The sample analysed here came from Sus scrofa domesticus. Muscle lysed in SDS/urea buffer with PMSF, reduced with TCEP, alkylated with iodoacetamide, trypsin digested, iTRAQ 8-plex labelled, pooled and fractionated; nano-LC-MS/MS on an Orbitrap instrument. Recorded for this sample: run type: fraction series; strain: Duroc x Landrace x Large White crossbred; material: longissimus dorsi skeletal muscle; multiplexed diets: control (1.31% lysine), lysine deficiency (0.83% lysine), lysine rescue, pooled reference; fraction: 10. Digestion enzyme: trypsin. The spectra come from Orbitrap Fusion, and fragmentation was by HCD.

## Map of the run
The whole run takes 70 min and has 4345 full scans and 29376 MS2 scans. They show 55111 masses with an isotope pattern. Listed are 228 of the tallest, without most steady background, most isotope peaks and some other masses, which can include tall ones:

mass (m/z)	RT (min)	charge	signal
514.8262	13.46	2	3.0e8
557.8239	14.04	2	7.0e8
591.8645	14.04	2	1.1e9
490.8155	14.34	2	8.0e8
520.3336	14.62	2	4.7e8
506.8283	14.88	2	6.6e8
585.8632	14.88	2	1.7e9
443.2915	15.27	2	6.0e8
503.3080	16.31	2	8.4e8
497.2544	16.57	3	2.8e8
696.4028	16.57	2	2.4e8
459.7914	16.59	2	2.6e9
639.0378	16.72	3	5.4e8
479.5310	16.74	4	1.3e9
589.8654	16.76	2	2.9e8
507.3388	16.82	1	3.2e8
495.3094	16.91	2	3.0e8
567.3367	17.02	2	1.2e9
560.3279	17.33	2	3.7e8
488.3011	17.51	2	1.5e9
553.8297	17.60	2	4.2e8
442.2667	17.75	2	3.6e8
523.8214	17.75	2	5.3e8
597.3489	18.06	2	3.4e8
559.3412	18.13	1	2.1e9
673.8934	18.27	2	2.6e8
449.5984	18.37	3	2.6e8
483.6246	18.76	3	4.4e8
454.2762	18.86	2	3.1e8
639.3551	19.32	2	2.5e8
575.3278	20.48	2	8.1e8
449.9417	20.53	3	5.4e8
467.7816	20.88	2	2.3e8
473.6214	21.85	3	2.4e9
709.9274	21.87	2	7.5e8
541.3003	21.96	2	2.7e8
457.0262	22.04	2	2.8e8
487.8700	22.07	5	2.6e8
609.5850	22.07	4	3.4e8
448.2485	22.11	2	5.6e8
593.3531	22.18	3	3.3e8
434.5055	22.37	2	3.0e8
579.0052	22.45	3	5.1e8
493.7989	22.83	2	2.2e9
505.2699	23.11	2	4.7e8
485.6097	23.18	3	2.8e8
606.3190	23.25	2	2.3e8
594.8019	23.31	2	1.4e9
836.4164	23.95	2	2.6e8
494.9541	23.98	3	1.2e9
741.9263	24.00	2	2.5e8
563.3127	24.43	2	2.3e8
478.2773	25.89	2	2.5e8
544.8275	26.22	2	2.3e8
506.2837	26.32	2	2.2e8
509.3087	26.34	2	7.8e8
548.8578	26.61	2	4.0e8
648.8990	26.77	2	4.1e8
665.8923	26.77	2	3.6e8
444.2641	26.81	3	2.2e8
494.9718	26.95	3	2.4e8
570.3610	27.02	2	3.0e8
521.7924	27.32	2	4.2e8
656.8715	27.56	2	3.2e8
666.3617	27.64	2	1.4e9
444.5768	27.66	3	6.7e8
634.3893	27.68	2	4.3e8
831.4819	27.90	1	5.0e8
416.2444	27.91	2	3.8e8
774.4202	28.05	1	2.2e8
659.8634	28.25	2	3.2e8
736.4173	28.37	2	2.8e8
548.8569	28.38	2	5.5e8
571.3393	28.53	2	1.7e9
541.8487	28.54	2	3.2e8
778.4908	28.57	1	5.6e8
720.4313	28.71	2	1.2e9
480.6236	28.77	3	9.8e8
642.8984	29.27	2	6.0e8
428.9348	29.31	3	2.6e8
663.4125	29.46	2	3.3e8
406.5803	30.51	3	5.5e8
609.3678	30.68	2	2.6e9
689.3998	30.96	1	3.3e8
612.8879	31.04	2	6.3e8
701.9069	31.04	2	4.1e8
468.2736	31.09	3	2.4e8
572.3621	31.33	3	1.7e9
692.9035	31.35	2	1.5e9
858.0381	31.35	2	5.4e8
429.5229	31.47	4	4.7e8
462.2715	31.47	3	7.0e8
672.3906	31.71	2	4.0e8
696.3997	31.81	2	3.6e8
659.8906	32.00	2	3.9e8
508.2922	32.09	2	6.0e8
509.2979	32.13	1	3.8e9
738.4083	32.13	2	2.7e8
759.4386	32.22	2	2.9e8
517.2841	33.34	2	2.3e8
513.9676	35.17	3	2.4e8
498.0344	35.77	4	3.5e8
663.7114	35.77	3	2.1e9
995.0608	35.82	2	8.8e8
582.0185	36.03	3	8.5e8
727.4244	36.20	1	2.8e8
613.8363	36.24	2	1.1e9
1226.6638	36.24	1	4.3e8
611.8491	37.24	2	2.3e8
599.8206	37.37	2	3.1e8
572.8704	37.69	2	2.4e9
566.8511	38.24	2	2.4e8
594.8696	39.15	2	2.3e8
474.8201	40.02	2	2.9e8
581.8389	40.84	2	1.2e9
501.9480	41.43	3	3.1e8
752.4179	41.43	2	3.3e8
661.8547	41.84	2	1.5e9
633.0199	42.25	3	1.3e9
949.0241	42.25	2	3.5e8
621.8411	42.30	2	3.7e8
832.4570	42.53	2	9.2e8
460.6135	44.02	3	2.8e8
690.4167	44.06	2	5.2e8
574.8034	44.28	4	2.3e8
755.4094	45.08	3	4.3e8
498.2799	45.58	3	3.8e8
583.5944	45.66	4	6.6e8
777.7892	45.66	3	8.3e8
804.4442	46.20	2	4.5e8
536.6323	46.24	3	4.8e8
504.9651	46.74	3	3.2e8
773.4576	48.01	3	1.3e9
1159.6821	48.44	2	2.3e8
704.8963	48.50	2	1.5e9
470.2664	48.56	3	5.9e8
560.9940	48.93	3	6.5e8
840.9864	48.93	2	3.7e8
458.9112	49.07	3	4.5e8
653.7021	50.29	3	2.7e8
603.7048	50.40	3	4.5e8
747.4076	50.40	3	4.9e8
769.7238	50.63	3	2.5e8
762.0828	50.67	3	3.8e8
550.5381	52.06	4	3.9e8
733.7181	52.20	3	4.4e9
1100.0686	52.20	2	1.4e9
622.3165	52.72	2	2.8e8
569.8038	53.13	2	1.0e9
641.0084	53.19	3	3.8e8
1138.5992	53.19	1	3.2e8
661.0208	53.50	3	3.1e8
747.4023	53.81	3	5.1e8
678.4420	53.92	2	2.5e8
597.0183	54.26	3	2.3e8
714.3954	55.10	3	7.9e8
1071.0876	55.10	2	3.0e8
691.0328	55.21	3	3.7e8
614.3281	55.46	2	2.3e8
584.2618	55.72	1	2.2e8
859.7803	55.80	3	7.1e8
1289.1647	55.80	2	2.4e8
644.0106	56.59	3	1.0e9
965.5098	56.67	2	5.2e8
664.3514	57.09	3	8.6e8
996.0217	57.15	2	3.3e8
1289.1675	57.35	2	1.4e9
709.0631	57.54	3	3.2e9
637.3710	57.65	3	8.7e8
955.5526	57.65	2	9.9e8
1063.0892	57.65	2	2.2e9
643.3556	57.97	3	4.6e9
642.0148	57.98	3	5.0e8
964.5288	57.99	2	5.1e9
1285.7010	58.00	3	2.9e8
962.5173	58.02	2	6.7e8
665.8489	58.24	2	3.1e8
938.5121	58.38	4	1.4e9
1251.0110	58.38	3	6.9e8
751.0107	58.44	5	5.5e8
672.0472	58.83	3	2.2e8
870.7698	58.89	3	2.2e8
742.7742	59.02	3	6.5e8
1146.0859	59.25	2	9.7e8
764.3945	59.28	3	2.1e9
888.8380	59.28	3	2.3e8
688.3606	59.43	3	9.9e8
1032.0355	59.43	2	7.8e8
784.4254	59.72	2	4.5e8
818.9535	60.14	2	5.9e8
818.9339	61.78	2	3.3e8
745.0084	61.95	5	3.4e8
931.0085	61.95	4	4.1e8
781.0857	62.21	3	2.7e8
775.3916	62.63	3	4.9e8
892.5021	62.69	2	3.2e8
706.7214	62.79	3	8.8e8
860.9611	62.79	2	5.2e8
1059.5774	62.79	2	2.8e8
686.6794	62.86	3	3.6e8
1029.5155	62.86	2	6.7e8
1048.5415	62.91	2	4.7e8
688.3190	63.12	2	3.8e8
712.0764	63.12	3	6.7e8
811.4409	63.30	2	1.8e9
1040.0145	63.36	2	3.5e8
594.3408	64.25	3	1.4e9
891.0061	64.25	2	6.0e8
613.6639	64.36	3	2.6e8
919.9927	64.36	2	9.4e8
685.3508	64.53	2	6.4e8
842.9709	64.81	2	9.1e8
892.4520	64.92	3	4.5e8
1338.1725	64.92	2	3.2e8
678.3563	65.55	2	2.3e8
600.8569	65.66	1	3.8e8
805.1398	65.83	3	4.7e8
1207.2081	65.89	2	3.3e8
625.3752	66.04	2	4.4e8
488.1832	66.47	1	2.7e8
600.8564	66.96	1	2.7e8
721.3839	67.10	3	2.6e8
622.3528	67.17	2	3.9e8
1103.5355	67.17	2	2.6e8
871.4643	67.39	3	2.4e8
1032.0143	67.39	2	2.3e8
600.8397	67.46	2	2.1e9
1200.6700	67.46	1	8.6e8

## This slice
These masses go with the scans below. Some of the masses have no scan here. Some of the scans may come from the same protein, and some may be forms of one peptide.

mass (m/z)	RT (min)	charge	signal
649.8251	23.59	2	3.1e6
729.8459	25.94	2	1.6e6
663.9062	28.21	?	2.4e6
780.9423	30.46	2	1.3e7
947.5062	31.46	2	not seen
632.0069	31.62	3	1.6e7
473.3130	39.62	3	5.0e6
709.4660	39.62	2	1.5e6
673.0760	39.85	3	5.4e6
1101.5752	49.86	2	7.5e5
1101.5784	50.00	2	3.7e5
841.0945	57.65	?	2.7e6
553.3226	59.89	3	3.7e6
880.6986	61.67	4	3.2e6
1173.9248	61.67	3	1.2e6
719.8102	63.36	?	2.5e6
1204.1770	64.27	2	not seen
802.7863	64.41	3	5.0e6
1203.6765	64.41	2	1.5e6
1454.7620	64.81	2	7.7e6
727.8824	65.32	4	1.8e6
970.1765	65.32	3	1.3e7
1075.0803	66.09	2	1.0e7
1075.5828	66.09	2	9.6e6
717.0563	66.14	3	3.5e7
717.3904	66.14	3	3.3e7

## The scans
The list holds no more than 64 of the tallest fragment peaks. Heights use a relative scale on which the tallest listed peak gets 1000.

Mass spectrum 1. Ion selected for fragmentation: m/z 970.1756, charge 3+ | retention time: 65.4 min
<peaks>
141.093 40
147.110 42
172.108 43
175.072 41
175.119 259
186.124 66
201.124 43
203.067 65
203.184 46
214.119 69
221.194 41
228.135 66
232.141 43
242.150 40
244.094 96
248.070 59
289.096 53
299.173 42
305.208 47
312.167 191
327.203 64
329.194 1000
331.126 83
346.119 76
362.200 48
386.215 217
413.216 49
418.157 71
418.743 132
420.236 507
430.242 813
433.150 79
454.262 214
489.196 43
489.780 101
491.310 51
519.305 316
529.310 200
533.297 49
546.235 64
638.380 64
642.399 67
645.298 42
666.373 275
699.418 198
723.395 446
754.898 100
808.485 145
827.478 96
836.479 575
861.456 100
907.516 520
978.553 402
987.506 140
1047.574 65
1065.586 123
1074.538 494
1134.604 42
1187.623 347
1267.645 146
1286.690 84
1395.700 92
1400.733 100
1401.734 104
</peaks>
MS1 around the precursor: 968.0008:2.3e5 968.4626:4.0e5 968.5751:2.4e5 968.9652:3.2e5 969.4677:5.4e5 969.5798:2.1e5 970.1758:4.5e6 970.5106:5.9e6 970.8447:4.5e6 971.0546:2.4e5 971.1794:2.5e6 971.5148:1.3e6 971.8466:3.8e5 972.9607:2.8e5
Interpreted peaks:
y1 +R	175.119
y2 +G	232.141
y3 +P	329.194
y4 +T	430.242
y5 +V	529.310
y6 +L	642.399
y7 +G	699.418
y8 +Q	827.478
y9 +C(+57.02)	987.506
y10 +S	1074.538
y11 +I	1187.623
y12 +V	1286.690
y13 +N	1400.733
b1 +(+304.21)-D	420.236
b2 +V	519.305
b3 +F	666.373
b4 +G	723.395
b5 +L	836.479
b6 +A	907.516
b7 +A	978.553
b8 +S	1065.586
b10 +SD	1267.645
b11 +Q	1395.700
y3-17	312.167
y4-17	413.216
b8-18	1047.574
b9-18	1134.604
a2	491.310
a3	638.380
a5	808.485
int SS	175.072
int NV-28	186.124
int IS	201.124
int SD	203.067
int NV	214.119
int LN	228.135
int QL	242.150
int DQ	244.094
int SC(+57.02)	248.070
int C(+57.02)Q	289.096
int QGL	299.173
int LNV	327.203
int SDQ	331.126
int C(+57.02)QG	346.119
int SSDQ	418.157
int SC(+57.02)QG	433.150
y13+i	1401.734
Shortlist:
#1 (+304.21)-DVFGLAASSDQLNVISC(+57.02)QGLVTPGR [99%]
From: Collagen alpha-1(VI) chain (A0A480QX91)

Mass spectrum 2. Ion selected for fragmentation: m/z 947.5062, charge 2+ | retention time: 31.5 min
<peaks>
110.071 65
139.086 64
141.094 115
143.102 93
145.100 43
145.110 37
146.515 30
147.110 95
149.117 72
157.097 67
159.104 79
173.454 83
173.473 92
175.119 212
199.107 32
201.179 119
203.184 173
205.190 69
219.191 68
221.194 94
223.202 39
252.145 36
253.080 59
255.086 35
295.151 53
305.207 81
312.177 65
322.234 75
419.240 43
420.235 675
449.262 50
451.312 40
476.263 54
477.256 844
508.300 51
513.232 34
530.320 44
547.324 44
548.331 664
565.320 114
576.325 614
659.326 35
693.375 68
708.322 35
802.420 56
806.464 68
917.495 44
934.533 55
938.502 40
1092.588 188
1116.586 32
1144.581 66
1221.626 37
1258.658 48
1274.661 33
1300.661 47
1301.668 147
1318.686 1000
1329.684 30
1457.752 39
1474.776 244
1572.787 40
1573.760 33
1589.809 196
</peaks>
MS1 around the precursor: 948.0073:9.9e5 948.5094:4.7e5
Interpreted peaks:
y1 +R	175.119
y2 +H	312.177
y4 +PV	508.300
y5 +G	565.320
y6 +Q	693.375
y7 +L	806.464
y8 +Q	934.533
y10 +GT	1092.588
y11 +E	1221.626
y12 +P	1318.686
y14 +GV	1474.776
b1 +(+304.21)-D	420.235
b2 +G	477.256
b3 +V	576.325
b5 +PE	802.420
b10	1329.684
y2-17	295.151
y8-17	917.495
y12-18	1300.661
y12-17	1301.668
y14-17	1457.752
a2	449.262
a3	548.331
parent-18(2+)	938.502
int GV	157.097
int PEGTQ	513.232
imm(H)	110.071
Shortlist:
#1 (+304.21)-DGVPEGTQLQGPVHR [99%]
From: Y-box binding protein 3 (YBX3, A0A4X1V4G3)

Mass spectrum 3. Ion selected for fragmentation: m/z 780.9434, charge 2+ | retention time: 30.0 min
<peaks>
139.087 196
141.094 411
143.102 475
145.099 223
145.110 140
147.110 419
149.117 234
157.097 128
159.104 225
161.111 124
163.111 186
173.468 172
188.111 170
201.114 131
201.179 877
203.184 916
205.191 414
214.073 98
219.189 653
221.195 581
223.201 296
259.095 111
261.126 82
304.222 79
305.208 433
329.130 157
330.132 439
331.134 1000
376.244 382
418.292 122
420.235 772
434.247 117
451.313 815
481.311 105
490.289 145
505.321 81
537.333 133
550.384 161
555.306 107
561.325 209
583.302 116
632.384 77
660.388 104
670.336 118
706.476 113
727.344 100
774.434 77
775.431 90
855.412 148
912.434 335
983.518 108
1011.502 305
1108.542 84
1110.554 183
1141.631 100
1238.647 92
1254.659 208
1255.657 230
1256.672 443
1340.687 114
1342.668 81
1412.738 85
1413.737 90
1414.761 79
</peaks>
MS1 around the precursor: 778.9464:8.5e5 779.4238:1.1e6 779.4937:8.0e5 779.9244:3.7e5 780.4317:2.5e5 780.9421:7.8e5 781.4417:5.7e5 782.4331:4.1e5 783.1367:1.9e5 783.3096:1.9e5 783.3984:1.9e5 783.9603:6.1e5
Interpreted peaks:
y1 +K(+304.21)	451.313
y2 +V	550.384
y4 +GV	706.476
y8	1141.631
b1 +(+304.21)-D	420.235
b2 +Y	583.302
b3 +S	670.336
b4 +G	727.344
b5 +Q	855.412
b6 +G	912.434
b7 +V	1011.502
b8 +V	1110.554
a2	555.306
Shortlist:
#1 (+304.21)-DYSGQGVVK(+304.21) [99%]
From: WD repeat domain 1 (A0A8D0MTP7)

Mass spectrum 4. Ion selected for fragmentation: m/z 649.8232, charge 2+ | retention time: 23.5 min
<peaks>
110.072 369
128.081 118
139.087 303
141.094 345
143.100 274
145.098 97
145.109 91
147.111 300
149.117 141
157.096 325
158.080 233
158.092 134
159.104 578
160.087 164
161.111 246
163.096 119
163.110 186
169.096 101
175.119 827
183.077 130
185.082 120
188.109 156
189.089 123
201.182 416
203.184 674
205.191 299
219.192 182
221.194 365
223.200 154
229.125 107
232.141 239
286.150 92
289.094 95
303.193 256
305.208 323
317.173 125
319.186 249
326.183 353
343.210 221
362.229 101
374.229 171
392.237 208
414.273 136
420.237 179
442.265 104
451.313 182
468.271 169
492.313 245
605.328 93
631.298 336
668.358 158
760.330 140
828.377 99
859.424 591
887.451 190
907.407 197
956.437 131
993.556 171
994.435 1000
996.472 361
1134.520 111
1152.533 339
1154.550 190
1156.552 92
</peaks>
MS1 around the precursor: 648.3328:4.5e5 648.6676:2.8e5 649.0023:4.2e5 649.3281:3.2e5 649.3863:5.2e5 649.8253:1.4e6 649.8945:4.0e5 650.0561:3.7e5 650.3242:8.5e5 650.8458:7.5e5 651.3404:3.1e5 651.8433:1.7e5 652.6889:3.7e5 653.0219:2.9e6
Interpreted peaks:
y1 +R	175.119
y3 +PA	343.210
y5 +C(+57.02)Q	631.298
y6 +E	760.330
y7 +F	907.407
b3 +(+304.21)-SFE	668.358
b4 +C(+57.02)	828.377
b5 +Q	956.437
y1-17	158.092
y2-17	229.125
y3-17	326.183
Shortlist:
#1 (+304.21)-SFEC(+57.02)QPAR [99%]
From: Collagen alpha-1(VI) chain (A0A480QX91)

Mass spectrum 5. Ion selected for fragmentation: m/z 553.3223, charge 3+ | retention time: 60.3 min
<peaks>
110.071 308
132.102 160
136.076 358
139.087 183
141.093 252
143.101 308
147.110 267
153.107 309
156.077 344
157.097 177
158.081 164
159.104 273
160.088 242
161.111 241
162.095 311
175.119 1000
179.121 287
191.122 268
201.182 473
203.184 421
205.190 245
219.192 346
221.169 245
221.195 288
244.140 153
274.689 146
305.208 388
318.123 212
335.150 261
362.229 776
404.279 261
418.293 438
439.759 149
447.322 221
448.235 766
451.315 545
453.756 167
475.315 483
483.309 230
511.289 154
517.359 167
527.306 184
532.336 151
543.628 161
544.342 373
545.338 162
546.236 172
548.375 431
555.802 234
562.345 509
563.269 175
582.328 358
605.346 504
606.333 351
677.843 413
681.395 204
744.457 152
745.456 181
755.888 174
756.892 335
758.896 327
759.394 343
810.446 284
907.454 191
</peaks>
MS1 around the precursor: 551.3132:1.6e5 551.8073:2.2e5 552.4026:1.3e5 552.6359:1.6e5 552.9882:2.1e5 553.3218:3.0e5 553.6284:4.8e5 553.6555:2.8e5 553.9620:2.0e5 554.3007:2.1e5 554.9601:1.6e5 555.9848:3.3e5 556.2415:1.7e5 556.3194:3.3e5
Interpreted peaks: none made
Shortlist: unknown

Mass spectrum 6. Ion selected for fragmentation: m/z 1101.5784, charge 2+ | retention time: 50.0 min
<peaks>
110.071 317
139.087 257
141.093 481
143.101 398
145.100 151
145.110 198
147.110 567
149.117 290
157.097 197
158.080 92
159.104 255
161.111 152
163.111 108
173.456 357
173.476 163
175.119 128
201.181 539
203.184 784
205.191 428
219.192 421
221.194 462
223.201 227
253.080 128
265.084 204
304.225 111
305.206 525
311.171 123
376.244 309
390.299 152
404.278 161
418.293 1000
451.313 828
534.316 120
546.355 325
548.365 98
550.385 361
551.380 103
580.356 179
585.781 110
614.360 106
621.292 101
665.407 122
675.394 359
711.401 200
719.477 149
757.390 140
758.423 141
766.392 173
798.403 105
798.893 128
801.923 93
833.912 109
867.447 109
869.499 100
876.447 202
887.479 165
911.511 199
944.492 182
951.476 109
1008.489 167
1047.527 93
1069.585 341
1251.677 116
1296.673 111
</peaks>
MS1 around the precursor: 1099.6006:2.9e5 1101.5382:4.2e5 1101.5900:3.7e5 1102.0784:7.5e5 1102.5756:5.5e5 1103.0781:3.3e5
Interpreted peaks:
y1 +K(+304.21)	451.313
y2 +E	580.356
y3 +M	711.401
y5 +SI	911.511
y9	1251.677
b1 +(+304.21)-L	418.293
b2 +Q	546.355
b3 +E	675.394
b5 +M(+15.99)E	951.476
b6 +G	1008.489
b6-64	944.492
a1	390.299
Shortlist:
#1 (+304.21)-LQEM(+15.99)EGPSVSIMEK(+304.21) [99%]
From: Collagen alpha-1(XIV) chain (A0A480LFD9)

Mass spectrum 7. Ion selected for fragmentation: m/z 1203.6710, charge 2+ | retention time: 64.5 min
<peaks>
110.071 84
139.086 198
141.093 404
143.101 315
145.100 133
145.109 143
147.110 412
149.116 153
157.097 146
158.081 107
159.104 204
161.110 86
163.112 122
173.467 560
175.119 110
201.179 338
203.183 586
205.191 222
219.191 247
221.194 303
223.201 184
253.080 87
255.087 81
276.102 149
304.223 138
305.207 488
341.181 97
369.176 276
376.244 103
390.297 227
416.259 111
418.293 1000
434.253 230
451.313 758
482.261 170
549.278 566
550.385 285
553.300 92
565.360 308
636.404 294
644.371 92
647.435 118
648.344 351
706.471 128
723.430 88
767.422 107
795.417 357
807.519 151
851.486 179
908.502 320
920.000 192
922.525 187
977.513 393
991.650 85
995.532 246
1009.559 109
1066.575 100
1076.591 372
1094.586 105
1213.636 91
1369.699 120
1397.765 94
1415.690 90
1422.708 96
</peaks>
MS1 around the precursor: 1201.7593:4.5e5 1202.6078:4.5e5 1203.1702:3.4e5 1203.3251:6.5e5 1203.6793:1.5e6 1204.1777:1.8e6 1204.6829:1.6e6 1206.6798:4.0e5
Interpreted peaks:
y1 +K(+304.21)	451.313
y2 +V	550.385
y4 +GV	706.471
y5 +T	807.519
y7 +AL	991.650
b1 +(+304.21)-I	418.293
b2 +F	565.360
b3 +A	636.404
b4 +S	723.430
b5 +Q	851.486
b6 +A	922.525
b7 +S	1009.559
b8 +G	1066.575
b9 +F	1213.636
b11 +SD	1415.690
a1	390.297
Shortlist:
#1 (+304.21)-IFASQASGFSDALTGVVK(+304.21) [99%]
From: Collagen alpha-1(XIV) chain (A0A480LFD9)

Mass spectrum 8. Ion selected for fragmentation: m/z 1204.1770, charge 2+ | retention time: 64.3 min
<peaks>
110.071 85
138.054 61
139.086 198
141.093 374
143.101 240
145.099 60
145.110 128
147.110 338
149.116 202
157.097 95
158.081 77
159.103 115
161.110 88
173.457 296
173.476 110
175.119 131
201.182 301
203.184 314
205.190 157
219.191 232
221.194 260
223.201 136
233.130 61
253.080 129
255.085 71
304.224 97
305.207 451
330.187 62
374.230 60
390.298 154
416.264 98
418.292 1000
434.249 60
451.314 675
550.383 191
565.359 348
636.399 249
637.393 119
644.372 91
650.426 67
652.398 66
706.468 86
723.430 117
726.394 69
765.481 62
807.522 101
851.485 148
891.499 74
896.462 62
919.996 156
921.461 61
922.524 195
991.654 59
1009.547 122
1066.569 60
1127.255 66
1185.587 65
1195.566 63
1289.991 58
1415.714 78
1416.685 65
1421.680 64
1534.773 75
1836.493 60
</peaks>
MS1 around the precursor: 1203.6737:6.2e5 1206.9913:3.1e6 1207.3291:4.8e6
Interpreted peaks:
y1 +K(+304.21)	451.314
y2 +V	550.383
y4 +GV	706.468
y5 +T	807.522
y7 +AL	991.654
b1 +(+304.21)-I	418.292
b2 +F	565.359
b3 +A	636.399
b4 +S	723.430
b5 +Q	851.485
b6 +A	922.524
b7 +S	1009.547
b8 +G	1066.569
b11 +FSD	1415.714
a1	390.298
Shortlist:
#1 (+304.21)-IFASQASGFSDALTGVVK(+304.21) isolated at M+1 [99%]
From: Collagen alpha-1(XIV) chain (A0A480LFD9)

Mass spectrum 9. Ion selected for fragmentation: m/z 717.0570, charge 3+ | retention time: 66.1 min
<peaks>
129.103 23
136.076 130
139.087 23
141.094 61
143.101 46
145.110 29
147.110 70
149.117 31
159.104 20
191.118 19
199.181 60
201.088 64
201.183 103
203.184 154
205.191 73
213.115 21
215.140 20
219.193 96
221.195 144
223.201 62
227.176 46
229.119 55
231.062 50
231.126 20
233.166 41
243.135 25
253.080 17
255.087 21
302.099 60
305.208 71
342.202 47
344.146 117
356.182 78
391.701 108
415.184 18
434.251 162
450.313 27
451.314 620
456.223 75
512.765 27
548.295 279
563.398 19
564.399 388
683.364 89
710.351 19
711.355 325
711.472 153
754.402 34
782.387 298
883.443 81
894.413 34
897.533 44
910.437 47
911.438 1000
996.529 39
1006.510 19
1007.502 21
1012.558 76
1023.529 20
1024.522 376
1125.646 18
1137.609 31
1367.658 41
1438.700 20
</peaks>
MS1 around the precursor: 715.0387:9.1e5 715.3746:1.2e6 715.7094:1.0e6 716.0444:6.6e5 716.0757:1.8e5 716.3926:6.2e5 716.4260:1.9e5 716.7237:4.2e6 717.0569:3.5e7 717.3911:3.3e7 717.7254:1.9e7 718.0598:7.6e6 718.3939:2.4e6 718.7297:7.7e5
Interpreted peaks:
y1 +K(+304.21)	451.314
y2 +L	564.399
y3 +F	711.472
y5 +DA	897.533
y6 +D	1012.558
y7 +L	1125.646
b1 +(+304.21)-E	434.251
b2 +N	548.295
b3 +Y	711.355
b4 +A	782.387
b5 +E	911.438
b6 +L	1024.522
b7 +L	1137.609
b9 +DD	1367.658
b10 +A	1438.700
b5-17	894.413
b6-18	1006.510
b6-17	1007.502
a3	683.364
a4	754.402
a5	883.443
a6	996.529
int LL-28	199.181
int AE	201.088
int EL-28	215.140
int LL	227.176
int LD	229.119
int DD	231.062
int EL	243.135
int DDA	302.099
int LLD	342.202
int LDD	344.146
int LDDA	415.184
imm(Y)	136.076
Shortlist:
#1 (+304.21)-ENYAELLDDAFLK(+304.21) [99%]
From: Collagen alpha-1(VI) chain (A0A480QX91)

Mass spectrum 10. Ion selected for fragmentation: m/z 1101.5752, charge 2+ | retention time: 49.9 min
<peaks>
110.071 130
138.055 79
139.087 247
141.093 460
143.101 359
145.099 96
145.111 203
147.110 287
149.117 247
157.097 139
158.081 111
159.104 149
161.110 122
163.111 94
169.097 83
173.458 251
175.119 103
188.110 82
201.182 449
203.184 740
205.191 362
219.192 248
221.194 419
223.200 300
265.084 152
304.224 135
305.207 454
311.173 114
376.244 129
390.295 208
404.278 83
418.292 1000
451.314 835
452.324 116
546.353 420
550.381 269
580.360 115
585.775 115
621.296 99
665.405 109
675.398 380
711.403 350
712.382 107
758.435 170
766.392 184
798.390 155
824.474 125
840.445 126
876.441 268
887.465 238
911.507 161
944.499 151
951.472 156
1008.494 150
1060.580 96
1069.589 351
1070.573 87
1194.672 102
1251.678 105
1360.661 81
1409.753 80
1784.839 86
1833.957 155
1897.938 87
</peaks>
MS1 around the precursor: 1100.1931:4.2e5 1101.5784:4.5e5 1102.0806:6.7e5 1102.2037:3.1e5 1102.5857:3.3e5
The same precursor as scan 6 and at about the same time. Recurring here: scan 6's b3, b5, b6, y1, y2, y3, y5 and y9.
Interpreted peaks:
y1 +K(+304.21)	451.314
y2 +E	580.360
y3 +M	711.403
y4 +I	824.474
y5 +S	911.507
y8 +PSV	1194.672
y9 +G	1251.678
y13	1784.839
b1 +(+304.21)-L	418.292
b2 +Q	546.353
b3 +E	675.398
b5 +M(+15.99)E	951.472
b6 +G	1008.494
b4-64	758.435
b6-64	944.499
b10-18	1360.661
a1	390.295
Shortlist:
#1 (+304.21)-LQEM(+15.99)EGPSVSIMEK(+304.21) [99%]
From: Collagen alpha-1(XIV) chain (A0A480LFD9)

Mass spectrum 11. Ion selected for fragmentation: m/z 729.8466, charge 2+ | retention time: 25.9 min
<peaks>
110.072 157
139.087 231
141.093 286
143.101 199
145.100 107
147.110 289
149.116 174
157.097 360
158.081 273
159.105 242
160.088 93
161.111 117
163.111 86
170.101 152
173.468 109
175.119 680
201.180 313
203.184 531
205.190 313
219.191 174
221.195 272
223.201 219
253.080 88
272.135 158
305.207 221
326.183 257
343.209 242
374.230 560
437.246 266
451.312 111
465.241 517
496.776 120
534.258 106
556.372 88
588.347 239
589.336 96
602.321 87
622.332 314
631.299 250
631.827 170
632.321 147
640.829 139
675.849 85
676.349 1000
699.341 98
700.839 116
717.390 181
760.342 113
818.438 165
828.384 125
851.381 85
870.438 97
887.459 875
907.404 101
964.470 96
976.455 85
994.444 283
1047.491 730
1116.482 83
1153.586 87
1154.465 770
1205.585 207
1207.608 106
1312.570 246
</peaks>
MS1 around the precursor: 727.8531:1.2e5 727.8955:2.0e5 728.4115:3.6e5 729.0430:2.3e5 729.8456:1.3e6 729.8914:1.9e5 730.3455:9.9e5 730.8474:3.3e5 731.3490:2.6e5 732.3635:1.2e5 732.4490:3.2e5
Relative to scan 4, this peptide measures about 160.05 Da heavier. The peaks in common include that scan's y1, y3, y5, y6 and y7. Shifted by that mass: that scan's b5 to 1116.482 (b6 here).
Interpreted peaks:
y1 +R	175.119
y3 +PA	343.209
y5 +C(+57.02)Q	631.299
y6 +E	760.342
y7 +F	907.404
y8 +S	994.444
b1 +(+304.21)-C(+57.02)	465.241
b3 +SF	699.341
b4 +E	828.384
b6 +C(+57.02)Q	1116.482
y3-17	326.183
b2-18	534.258
a1	437.246
Shortlist:
#1 (+304.21)-C(+57.02)SFEC(+57.02)QPAR [90%]
From: Collagen alpha-1(VI) chain (A0A480QX91)

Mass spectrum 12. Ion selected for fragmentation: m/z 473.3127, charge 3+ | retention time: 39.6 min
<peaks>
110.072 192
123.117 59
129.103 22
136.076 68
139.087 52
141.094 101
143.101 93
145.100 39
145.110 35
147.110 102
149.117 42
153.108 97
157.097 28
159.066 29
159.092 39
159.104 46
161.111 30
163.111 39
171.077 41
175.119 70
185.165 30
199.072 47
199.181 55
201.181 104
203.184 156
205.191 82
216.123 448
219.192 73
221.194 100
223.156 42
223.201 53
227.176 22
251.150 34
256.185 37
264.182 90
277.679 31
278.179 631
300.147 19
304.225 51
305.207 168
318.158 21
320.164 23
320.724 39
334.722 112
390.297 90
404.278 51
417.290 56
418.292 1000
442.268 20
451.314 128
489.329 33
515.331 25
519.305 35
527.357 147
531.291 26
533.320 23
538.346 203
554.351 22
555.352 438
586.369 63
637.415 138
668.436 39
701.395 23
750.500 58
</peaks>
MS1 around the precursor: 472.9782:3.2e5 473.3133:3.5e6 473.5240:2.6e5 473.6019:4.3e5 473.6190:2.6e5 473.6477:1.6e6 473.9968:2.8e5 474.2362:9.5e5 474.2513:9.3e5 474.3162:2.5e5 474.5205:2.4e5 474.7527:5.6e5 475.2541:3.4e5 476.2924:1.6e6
Interpreted peaks:
y1 +K(+304.21)	451.314
y2 +S	538.346
y3 +V	637.415
y4 +I	750.500
b1 +(+304.21)-L	418.292
b2 +H	555.352
b2(2+)	278.179
b3 +I	668.436
b3(2+)	334.722
a1	390.297
a2	527.357
int II-28	199.181
int II	227.176
int HI	251.150
imm(H)	110.072
Shortlist:
#1 (+304.21)-LHIIVSK(+304.21) [98%]
From: Collagen alpha-1(XIV) chain (A0A480LFD9)

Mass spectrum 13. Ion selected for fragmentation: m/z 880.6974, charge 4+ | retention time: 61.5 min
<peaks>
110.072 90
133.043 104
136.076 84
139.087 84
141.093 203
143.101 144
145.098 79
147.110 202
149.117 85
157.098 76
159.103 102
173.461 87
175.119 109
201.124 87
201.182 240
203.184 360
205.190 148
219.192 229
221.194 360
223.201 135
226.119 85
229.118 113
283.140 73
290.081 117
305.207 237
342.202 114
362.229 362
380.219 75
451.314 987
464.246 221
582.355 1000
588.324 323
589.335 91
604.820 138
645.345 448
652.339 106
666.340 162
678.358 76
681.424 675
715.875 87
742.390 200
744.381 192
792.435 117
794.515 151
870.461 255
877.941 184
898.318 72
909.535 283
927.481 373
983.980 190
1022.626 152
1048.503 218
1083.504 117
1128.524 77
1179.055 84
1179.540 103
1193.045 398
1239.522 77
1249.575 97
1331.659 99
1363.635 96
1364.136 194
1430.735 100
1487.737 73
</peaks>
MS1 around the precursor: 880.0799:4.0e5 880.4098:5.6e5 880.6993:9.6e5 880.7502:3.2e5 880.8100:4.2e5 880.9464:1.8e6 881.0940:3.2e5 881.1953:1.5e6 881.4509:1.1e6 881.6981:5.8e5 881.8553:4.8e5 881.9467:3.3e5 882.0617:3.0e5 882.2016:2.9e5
Interpreted peaks:
y1 +K(+304.21)	451.314
y2 +M	582.355
y3 +V	681.424
y4 +I	794.515
y5 +D	909.535
y6 +L	1022.626
b1 +(+304.21)-G	362.229
b3 +PE	588.324
b4 +G	645.345
b5 +P	742.390
b6 +Q	870.461
b7 +G	927.481
b11	1331.659
b11(2+)	666.340
b12 +V	1430.735
b12(2+)	715.875
b13 +G	1487.737
b13(2+)	744.381
b16(2+) +PP(+15.99)G	877.941
b18(2+) +PD	983.980
b19(2+) +E	1048.503
b20(2+) +C(+57.02)	1128.524
b21(2+) +E	1193.045
b22(2+) +I	1249.575
b24(2+) +LD	1363.635
int VG	157.098
int LD-28	201.124
int PQ	226.119
int LD	229.118
int GPQ	283.140
int EC(+57.02)	290.081
int ILD	342.202
imm(H)	110.072
imm(C(cam))	133.043
b24(2+)+i	1364.136
Shortlist:
#1 (+304.21)-GPEGPQGPP(+15.99)GHVGPP(+15.99)GPDEC(+57.02)EILDIVMK(+304.21) [65%]
#2 something unlisted [35%]
From: Collagen alpha-1(VI) chain (A0A480QX91), if the peptide is right

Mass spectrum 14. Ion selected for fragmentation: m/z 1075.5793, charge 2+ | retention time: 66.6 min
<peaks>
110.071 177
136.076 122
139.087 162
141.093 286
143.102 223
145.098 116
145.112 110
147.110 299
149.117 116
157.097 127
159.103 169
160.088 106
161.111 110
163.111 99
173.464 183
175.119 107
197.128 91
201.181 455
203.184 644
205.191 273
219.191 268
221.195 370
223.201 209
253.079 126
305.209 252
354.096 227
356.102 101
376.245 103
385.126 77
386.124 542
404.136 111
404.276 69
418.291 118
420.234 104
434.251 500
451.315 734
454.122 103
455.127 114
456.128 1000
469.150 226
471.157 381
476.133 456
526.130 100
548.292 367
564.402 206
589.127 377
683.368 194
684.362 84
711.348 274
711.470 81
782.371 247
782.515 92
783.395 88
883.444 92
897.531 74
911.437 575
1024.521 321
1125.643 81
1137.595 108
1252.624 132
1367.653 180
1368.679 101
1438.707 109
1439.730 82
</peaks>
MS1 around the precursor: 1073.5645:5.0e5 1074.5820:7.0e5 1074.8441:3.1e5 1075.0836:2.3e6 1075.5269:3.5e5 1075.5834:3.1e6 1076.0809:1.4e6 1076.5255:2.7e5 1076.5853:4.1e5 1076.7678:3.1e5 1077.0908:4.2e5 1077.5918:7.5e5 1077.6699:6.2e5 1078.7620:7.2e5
Interpreted peaks:
y1 +K(+304.21)	451.315
y2 +L	564.402
y3 +F	711.470
y4 +A	782.515
y5 +D	897.531
y7 +LD	1125.643
b1 +(+304.21)-E	434.251
b2 +N	548.292
b3 +Y	711.348
b5 +AE	911.437
b6 +L	1024.521
b7 +L	1137.595
b8 +D	1252.624
b9 +D	1367.653
b10 +A	1438.707
a3	683.368
a5	883.444
imm(Y)	136.076
whole tag	305.209
Shortlist:
#1 (+304.21)-ENYAELLDDAFLK(+304.21) isolated at M+1 [99%]
From: Collagen alpha-1(VI) chain (A0A480QX91)

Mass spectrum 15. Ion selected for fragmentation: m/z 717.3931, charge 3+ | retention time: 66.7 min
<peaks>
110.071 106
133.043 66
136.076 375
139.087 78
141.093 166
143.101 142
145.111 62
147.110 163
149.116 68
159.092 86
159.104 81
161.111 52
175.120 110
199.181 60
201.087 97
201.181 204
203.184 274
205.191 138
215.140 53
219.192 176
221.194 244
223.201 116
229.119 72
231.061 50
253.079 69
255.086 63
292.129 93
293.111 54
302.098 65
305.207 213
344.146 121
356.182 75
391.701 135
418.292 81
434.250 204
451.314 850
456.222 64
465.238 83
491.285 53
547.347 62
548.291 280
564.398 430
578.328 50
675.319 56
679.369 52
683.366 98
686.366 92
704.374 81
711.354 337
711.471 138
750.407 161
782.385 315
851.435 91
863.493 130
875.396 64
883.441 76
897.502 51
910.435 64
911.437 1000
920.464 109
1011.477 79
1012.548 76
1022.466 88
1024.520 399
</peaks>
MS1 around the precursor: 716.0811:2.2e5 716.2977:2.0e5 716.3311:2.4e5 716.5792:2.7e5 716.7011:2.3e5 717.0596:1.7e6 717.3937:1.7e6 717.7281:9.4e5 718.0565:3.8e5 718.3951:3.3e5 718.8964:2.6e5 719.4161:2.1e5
Interpreted peaks:
y1 +K(+304.21)	451.314
y2 +L	564.398
y3 +F	711.471
y6 +DDA	1012.548
b1 +(+304.21)-E	434.250
b2 +N	548.291
b3 +Y	711.354
b4 +A	782.385
b5 +E	911.437
b6 +L	1024.520
a3	683.366
a5	883.441
int DDA	302.098
imm(Y)	136.076
whole tag	305.207
Shortlist:
#1 (+304.21)-ENYAELLDDAFLK(+304.21) isolated at M+1 [99%]
From: Collagen alpha-1(VI) chain (A0A480QX91)

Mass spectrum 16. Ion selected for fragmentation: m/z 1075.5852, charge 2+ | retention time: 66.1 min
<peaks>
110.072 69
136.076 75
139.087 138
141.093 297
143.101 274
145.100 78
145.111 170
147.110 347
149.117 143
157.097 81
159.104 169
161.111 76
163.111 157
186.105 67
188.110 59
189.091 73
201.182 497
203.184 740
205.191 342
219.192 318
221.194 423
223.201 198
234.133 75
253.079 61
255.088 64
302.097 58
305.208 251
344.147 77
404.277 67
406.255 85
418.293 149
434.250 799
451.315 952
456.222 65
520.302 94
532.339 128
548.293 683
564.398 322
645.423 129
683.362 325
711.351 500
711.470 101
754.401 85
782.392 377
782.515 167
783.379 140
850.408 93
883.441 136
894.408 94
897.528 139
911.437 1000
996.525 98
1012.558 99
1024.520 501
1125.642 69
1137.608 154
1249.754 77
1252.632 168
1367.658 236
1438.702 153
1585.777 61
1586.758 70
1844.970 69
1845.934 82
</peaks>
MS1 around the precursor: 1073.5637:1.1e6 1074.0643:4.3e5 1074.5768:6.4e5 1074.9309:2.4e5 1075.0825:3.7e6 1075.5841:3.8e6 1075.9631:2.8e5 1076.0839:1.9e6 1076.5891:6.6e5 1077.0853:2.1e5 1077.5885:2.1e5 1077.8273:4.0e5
Interpreted peaks:
y1 +K(+304.21)	451.315
y2 +L	564.398
y3 +F	711.470
y4 +A	782.515
y5 +D	897.528
y6 +D	1012.558
y7 +L	1125.642
b1 +(+304.21)-E	434.250
b2 +N	548.293
b3 +Y	711.351
b4 +A	782.392
b5 +E	911.437
b6 +L	1024.520
b7 +L	1137.608
b8 +D	1252.632
b9 +D	1367.658
b10 +A	1438.702
b11 +F	1585.777
b5-17	894.408
a1	406.255
a2	520.302
a3	683.362
a4	754.401
a5	883.441
a6	996.525
int DDA	302.097
int LDD	344.147
imm(Y)	136.076
Shortlist:
#1 (+304.21)-ENYAELLDDAFLK(+304.21) isolated at M+1 [99%]
From: Collagen alpha-1(VI) chain (A0A480QX91)

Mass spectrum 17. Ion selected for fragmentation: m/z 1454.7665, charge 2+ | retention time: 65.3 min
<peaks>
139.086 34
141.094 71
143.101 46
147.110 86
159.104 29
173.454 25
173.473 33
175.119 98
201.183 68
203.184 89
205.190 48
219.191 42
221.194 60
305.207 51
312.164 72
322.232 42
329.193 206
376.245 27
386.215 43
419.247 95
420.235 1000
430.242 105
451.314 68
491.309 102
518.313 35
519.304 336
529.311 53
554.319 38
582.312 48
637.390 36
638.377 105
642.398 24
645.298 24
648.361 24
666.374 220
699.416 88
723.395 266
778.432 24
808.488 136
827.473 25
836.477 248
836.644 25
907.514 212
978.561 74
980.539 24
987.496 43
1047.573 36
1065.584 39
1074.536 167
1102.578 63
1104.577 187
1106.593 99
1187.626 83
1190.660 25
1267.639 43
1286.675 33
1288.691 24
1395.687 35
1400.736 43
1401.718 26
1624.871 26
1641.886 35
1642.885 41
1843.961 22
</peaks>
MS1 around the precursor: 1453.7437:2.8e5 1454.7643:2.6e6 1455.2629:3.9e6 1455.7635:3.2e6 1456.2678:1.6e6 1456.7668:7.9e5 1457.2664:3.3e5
The same neutral mass as scan 1, at another charge and at about the same time. Recurring here: scan 1's y6, y7, y8, y9, y10, y11, y12 and y13.
Interpreted peaks:
y1 +R	175.119
y3 +PG	329.193
y4 +T	430.242
y5 +V	529.311
y6 +L	642.398
y7 +G	699.416
y8 +Q	827.473
y9 +C(+57.02)	987.496
y10 +S	1074.536
y11 +I	1187.626
y12 +V	1286.675
y13 +N	1400.736
y15 +QL	1641.886
y17 +SD	1843.961
b1 +(+304.21)-D	420.235
b2 +V	519.304
b3 +F	666.374
b4 +G	723.395
b5 +L	836.477
b6 +A	907.514
b7 +A	978.561
b8 +S	1065.584
b10 +SD	1267.639
b11 +Q	1395.687
y3-17	312.164
y15-17	1624.871
b3-18	648.361
b8-18	1047.573
a2	491.309
a3	638.377
a5	808.488
y15+i	1642.885
Shortlist:
#1 (+304.21)-DVFGLAASSDQLNVISC(+57.02)QGLVTPGR [99%]
From: Collagen alpha-1(VI) chain (A0A480QX91)

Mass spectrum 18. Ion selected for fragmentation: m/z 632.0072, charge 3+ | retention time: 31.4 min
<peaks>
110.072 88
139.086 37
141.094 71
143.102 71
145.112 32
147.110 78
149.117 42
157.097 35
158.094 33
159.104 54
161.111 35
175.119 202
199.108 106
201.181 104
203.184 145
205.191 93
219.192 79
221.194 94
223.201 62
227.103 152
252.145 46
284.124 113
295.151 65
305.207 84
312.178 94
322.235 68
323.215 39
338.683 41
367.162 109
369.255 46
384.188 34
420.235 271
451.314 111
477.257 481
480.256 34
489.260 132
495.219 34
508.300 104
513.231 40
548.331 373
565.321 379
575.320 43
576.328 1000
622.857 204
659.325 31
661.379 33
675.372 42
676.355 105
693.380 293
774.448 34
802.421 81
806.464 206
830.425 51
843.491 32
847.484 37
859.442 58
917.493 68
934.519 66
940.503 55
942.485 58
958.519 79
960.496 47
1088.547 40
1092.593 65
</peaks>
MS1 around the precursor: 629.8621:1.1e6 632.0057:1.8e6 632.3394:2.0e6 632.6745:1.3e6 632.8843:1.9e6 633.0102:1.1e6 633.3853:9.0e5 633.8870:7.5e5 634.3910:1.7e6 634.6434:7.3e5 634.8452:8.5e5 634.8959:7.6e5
The same neutral mass as scan 2, in a different charge state and at about the same time. Recurring here: scan 2's y1, y2, y4, y5, y6, y7, y8 and y10.
Interpreted peaks:
y1 +R	175.119
y2 +H	312.178
y4 +PV	508.300
y5 +G	565.321
y6 +Q	693.380
y7 +L	806.464
y8 +Q	934.519
y10 +GT	1092.593
b2 +(+304.21)-DG	477.257
b3 +V	576.328
b5 +PE	802.421
b6 +G	859.442
b7 +T	960.496
b8 +Q	1088.547
y1-17	158.094
y2-17	295.151
y6-17	676.355
y6-17(2+)	338.683
y8-17	917.493
b7-18	942.485
a3	548.331
int GV	157.097
int PE-28	199.108
int PE	227.103
int PEG	284.124
int PEGTQ	513.231
imm(H)	110.072
Shortlist:
#1 (+304.21)-DGVPEGTQLQGPVHR [99%]
From: Y-box binding protein 3 (YBX3, A0A4X1V4G3)

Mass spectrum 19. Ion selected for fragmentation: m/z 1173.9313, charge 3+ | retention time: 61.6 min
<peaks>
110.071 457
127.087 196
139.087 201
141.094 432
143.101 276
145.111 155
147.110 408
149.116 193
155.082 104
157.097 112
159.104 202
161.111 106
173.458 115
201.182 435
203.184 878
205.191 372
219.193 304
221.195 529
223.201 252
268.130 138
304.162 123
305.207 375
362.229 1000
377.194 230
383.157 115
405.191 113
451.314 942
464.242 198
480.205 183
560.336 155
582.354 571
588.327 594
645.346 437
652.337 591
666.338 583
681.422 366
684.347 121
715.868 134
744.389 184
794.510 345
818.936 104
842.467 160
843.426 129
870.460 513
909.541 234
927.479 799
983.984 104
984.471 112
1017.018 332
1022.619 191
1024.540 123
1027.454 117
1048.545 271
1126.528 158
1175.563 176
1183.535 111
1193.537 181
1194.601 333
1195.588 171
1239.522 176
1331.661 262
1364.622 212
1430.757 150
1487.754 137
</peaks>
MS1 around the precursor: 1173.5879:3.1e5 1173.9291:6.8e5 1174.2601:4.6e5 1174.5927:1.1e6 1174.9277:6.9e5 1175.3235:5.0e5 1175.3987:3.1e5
Interpreted peaks:
y1 +K(+304.21)	451.314
y2 +M	582.354
y3 +V	681.422
y4 +I	794.510
y5 +D	909.541
y6 +L	1022.619
y15(2+)	1017.018
b1 +(+304.21)-G	362.229
b3 +PE	588.327
b4 +G	645.346
b6 +PQ	870.460
b7 +G	927.479
b8 +P	1024.540
b10 +P(+15.99)G	1194.601
b11 +H	1331.661
b11(2+)	666.338
b12 +V	1430.757
b12(2+)	715.868
b13 +G	1487.754
b13(2+)	744.389
b18(2+)	983.984
a3	560.336
a6	842.467
int GP-28	127.087
int GP	155.082
int VG	157.097
int GPP(+15.99)	268.130
int P(+15.99)GPD	383.157
int PP(+15.99)GPD	480.205
imm(H)	110.071
Shortlist:
#1 (+304.21)-GPEGPQGPP(+15.99)GHVGPP(+15.99)GPDEC(+57.02)EILDIVMK(+304.21) [65%]
#2 something unlisted [35%]
From: Collagen alpha-1(VI) chain (A0A480QX91), if the peptide is right

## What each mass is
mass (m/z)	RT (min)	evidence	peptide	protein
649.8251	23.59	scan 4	(+304.21)-SFEC(+57.02)QPAR	Collagen alpha-1(VI) chain (A0A480QX91)
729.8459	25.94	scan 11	(+304.21)-C(+57.02)SFEC(+57.02)QPAR	Collagen alpha-1(VI) chain (A0A480QX91)
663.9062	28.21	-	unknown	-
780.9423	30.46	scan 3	(+304.21)-DYSGQGVVK(+304.21)	WD repeat domain 1 (A0A8D0MTP7)
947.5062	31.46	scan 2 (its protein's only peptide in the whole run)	(+304.21)-DGVPEGTQLQGPVHR	YBX3 (rests on one peptide)
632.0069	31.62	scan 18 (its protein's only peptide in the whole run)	(+304.21)-DGVPEGTQLQGPVHR	YBX3 (rests on one peptide)
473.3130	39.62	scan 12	(+304.21)-LHIIVSK(+304.21)	Collagen alpha-1(XIV) chain (A0A480LFD9)
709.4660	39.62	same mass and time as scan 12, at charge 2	(+304.21)-LHIIVSK(+304.21)	Collagen alpha-1(XIV) chain (A0A480LFD9)
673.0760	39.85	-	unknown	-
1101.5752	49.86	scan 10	(+304.21)-LQEM(+15.99)EGPSVSIMEK(+304.21)	Collagen alpha-1(XIV) chain (A0A480LFD9)
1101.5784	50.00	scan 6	(+304.21)-LQEM(+15.99)EGPSVSIMEK(+304.21)	Collagen alpha-1(XIV) chain (A0A480LFD9)
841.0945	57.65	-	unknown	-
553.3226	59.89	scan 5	unknown	-
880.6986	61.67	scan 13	(+304.21)-GPEGPQGPP(+15.99)GHVGPP(+15.99)GPDEC(+57.02)EILDIVMK(+304.21) (uncertain)	Collagen alpha-1(VI) chain (A0A480QX91), if the peptide is right
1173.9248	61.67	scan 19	(+304.21)-GPEGPQGPP(+15.99)GHVGPP(+15.99)GPDEC(+57.02)EILDIVMK(+304.21) (uncertain)	Collagen alpha-1(VI) chain (A0A480QX91), if the peptide is right
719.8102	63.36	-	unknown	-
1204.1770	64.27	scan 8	(+304.21)-IFASQASGFSDALTGVVK(+304.21) isolated at M+1	Collagen alpha-1(XIV) chain (A0A480LFD9)
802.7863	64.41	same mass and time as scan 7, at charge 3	(+304.21)-IFASQASGFSDALTGVVK(+304.21)	Collagen alpha-1(XIV) chain (A0A480LFD9)
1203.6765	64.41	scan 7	(+304.21)-IFASQASGFSDALTGVVK(+304.21)	Collagen alpha-1(XIV) chain (A0A480LFD9)
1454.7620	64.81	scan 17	(+304.21)-DVFGLAASSDQLNVISC(+57.02)QGLVTPGR	Collagen alpha-1(VI) chain (A0A480QX91)
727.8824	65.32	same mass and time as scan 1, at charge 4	(+304.21)-DVFGLAASSDQLNVISC(+57.02)QGLVTPGR	Collagen alpha-1(VI) chain (A0A480QX91)
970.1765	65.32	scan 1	(+304.21)-DVFGLAASSDQLNVISC(+57.02)QGLVTPGR	Collagen alpha-1(VI) chain (A0A480QX91)
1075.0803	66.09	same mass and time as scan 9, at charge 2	(+304.21)-ENYAELLDDAFLK(+304.21)	Collagen alpha-1(VI) chain (A0A480QX91)
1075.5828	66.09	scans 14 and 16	(+304.21)-ENYAELLDDAFLK(+304.21) isolated at M+1	Collagen alpha-1(VI) chain (A0A480QX91)
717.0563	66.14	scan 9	(+304.21)-ENYAELLDDAFLK(+304.21)	Collagen alpha-1(VI) chain (A0A480QX91)
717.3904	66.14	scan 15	(+304.21)-ENYAELLDDAFLK(+304.21) isolated at M+1	Collagen alpha-1(VI) chain (A0A480QX91)

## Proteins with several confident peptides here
- Scans 1, 4, 9, 11, 14, 15, 16 and 17: 4 peptides of Collagen alpha-1(VI) chain (A0A480QX91). These scans cover residues 248-256, 880-904 and 912-924 of its 1149 residues. Scans 13 and 19 may belong here too.
- Scans 6, 7, 8, 10 and 12: 3 peptides of Collagen alpha-1(XIV) chain (A0A480LFD9). These scans cover residues 918-935, 1010-1023 and 1379-1385 of its 1799 residues.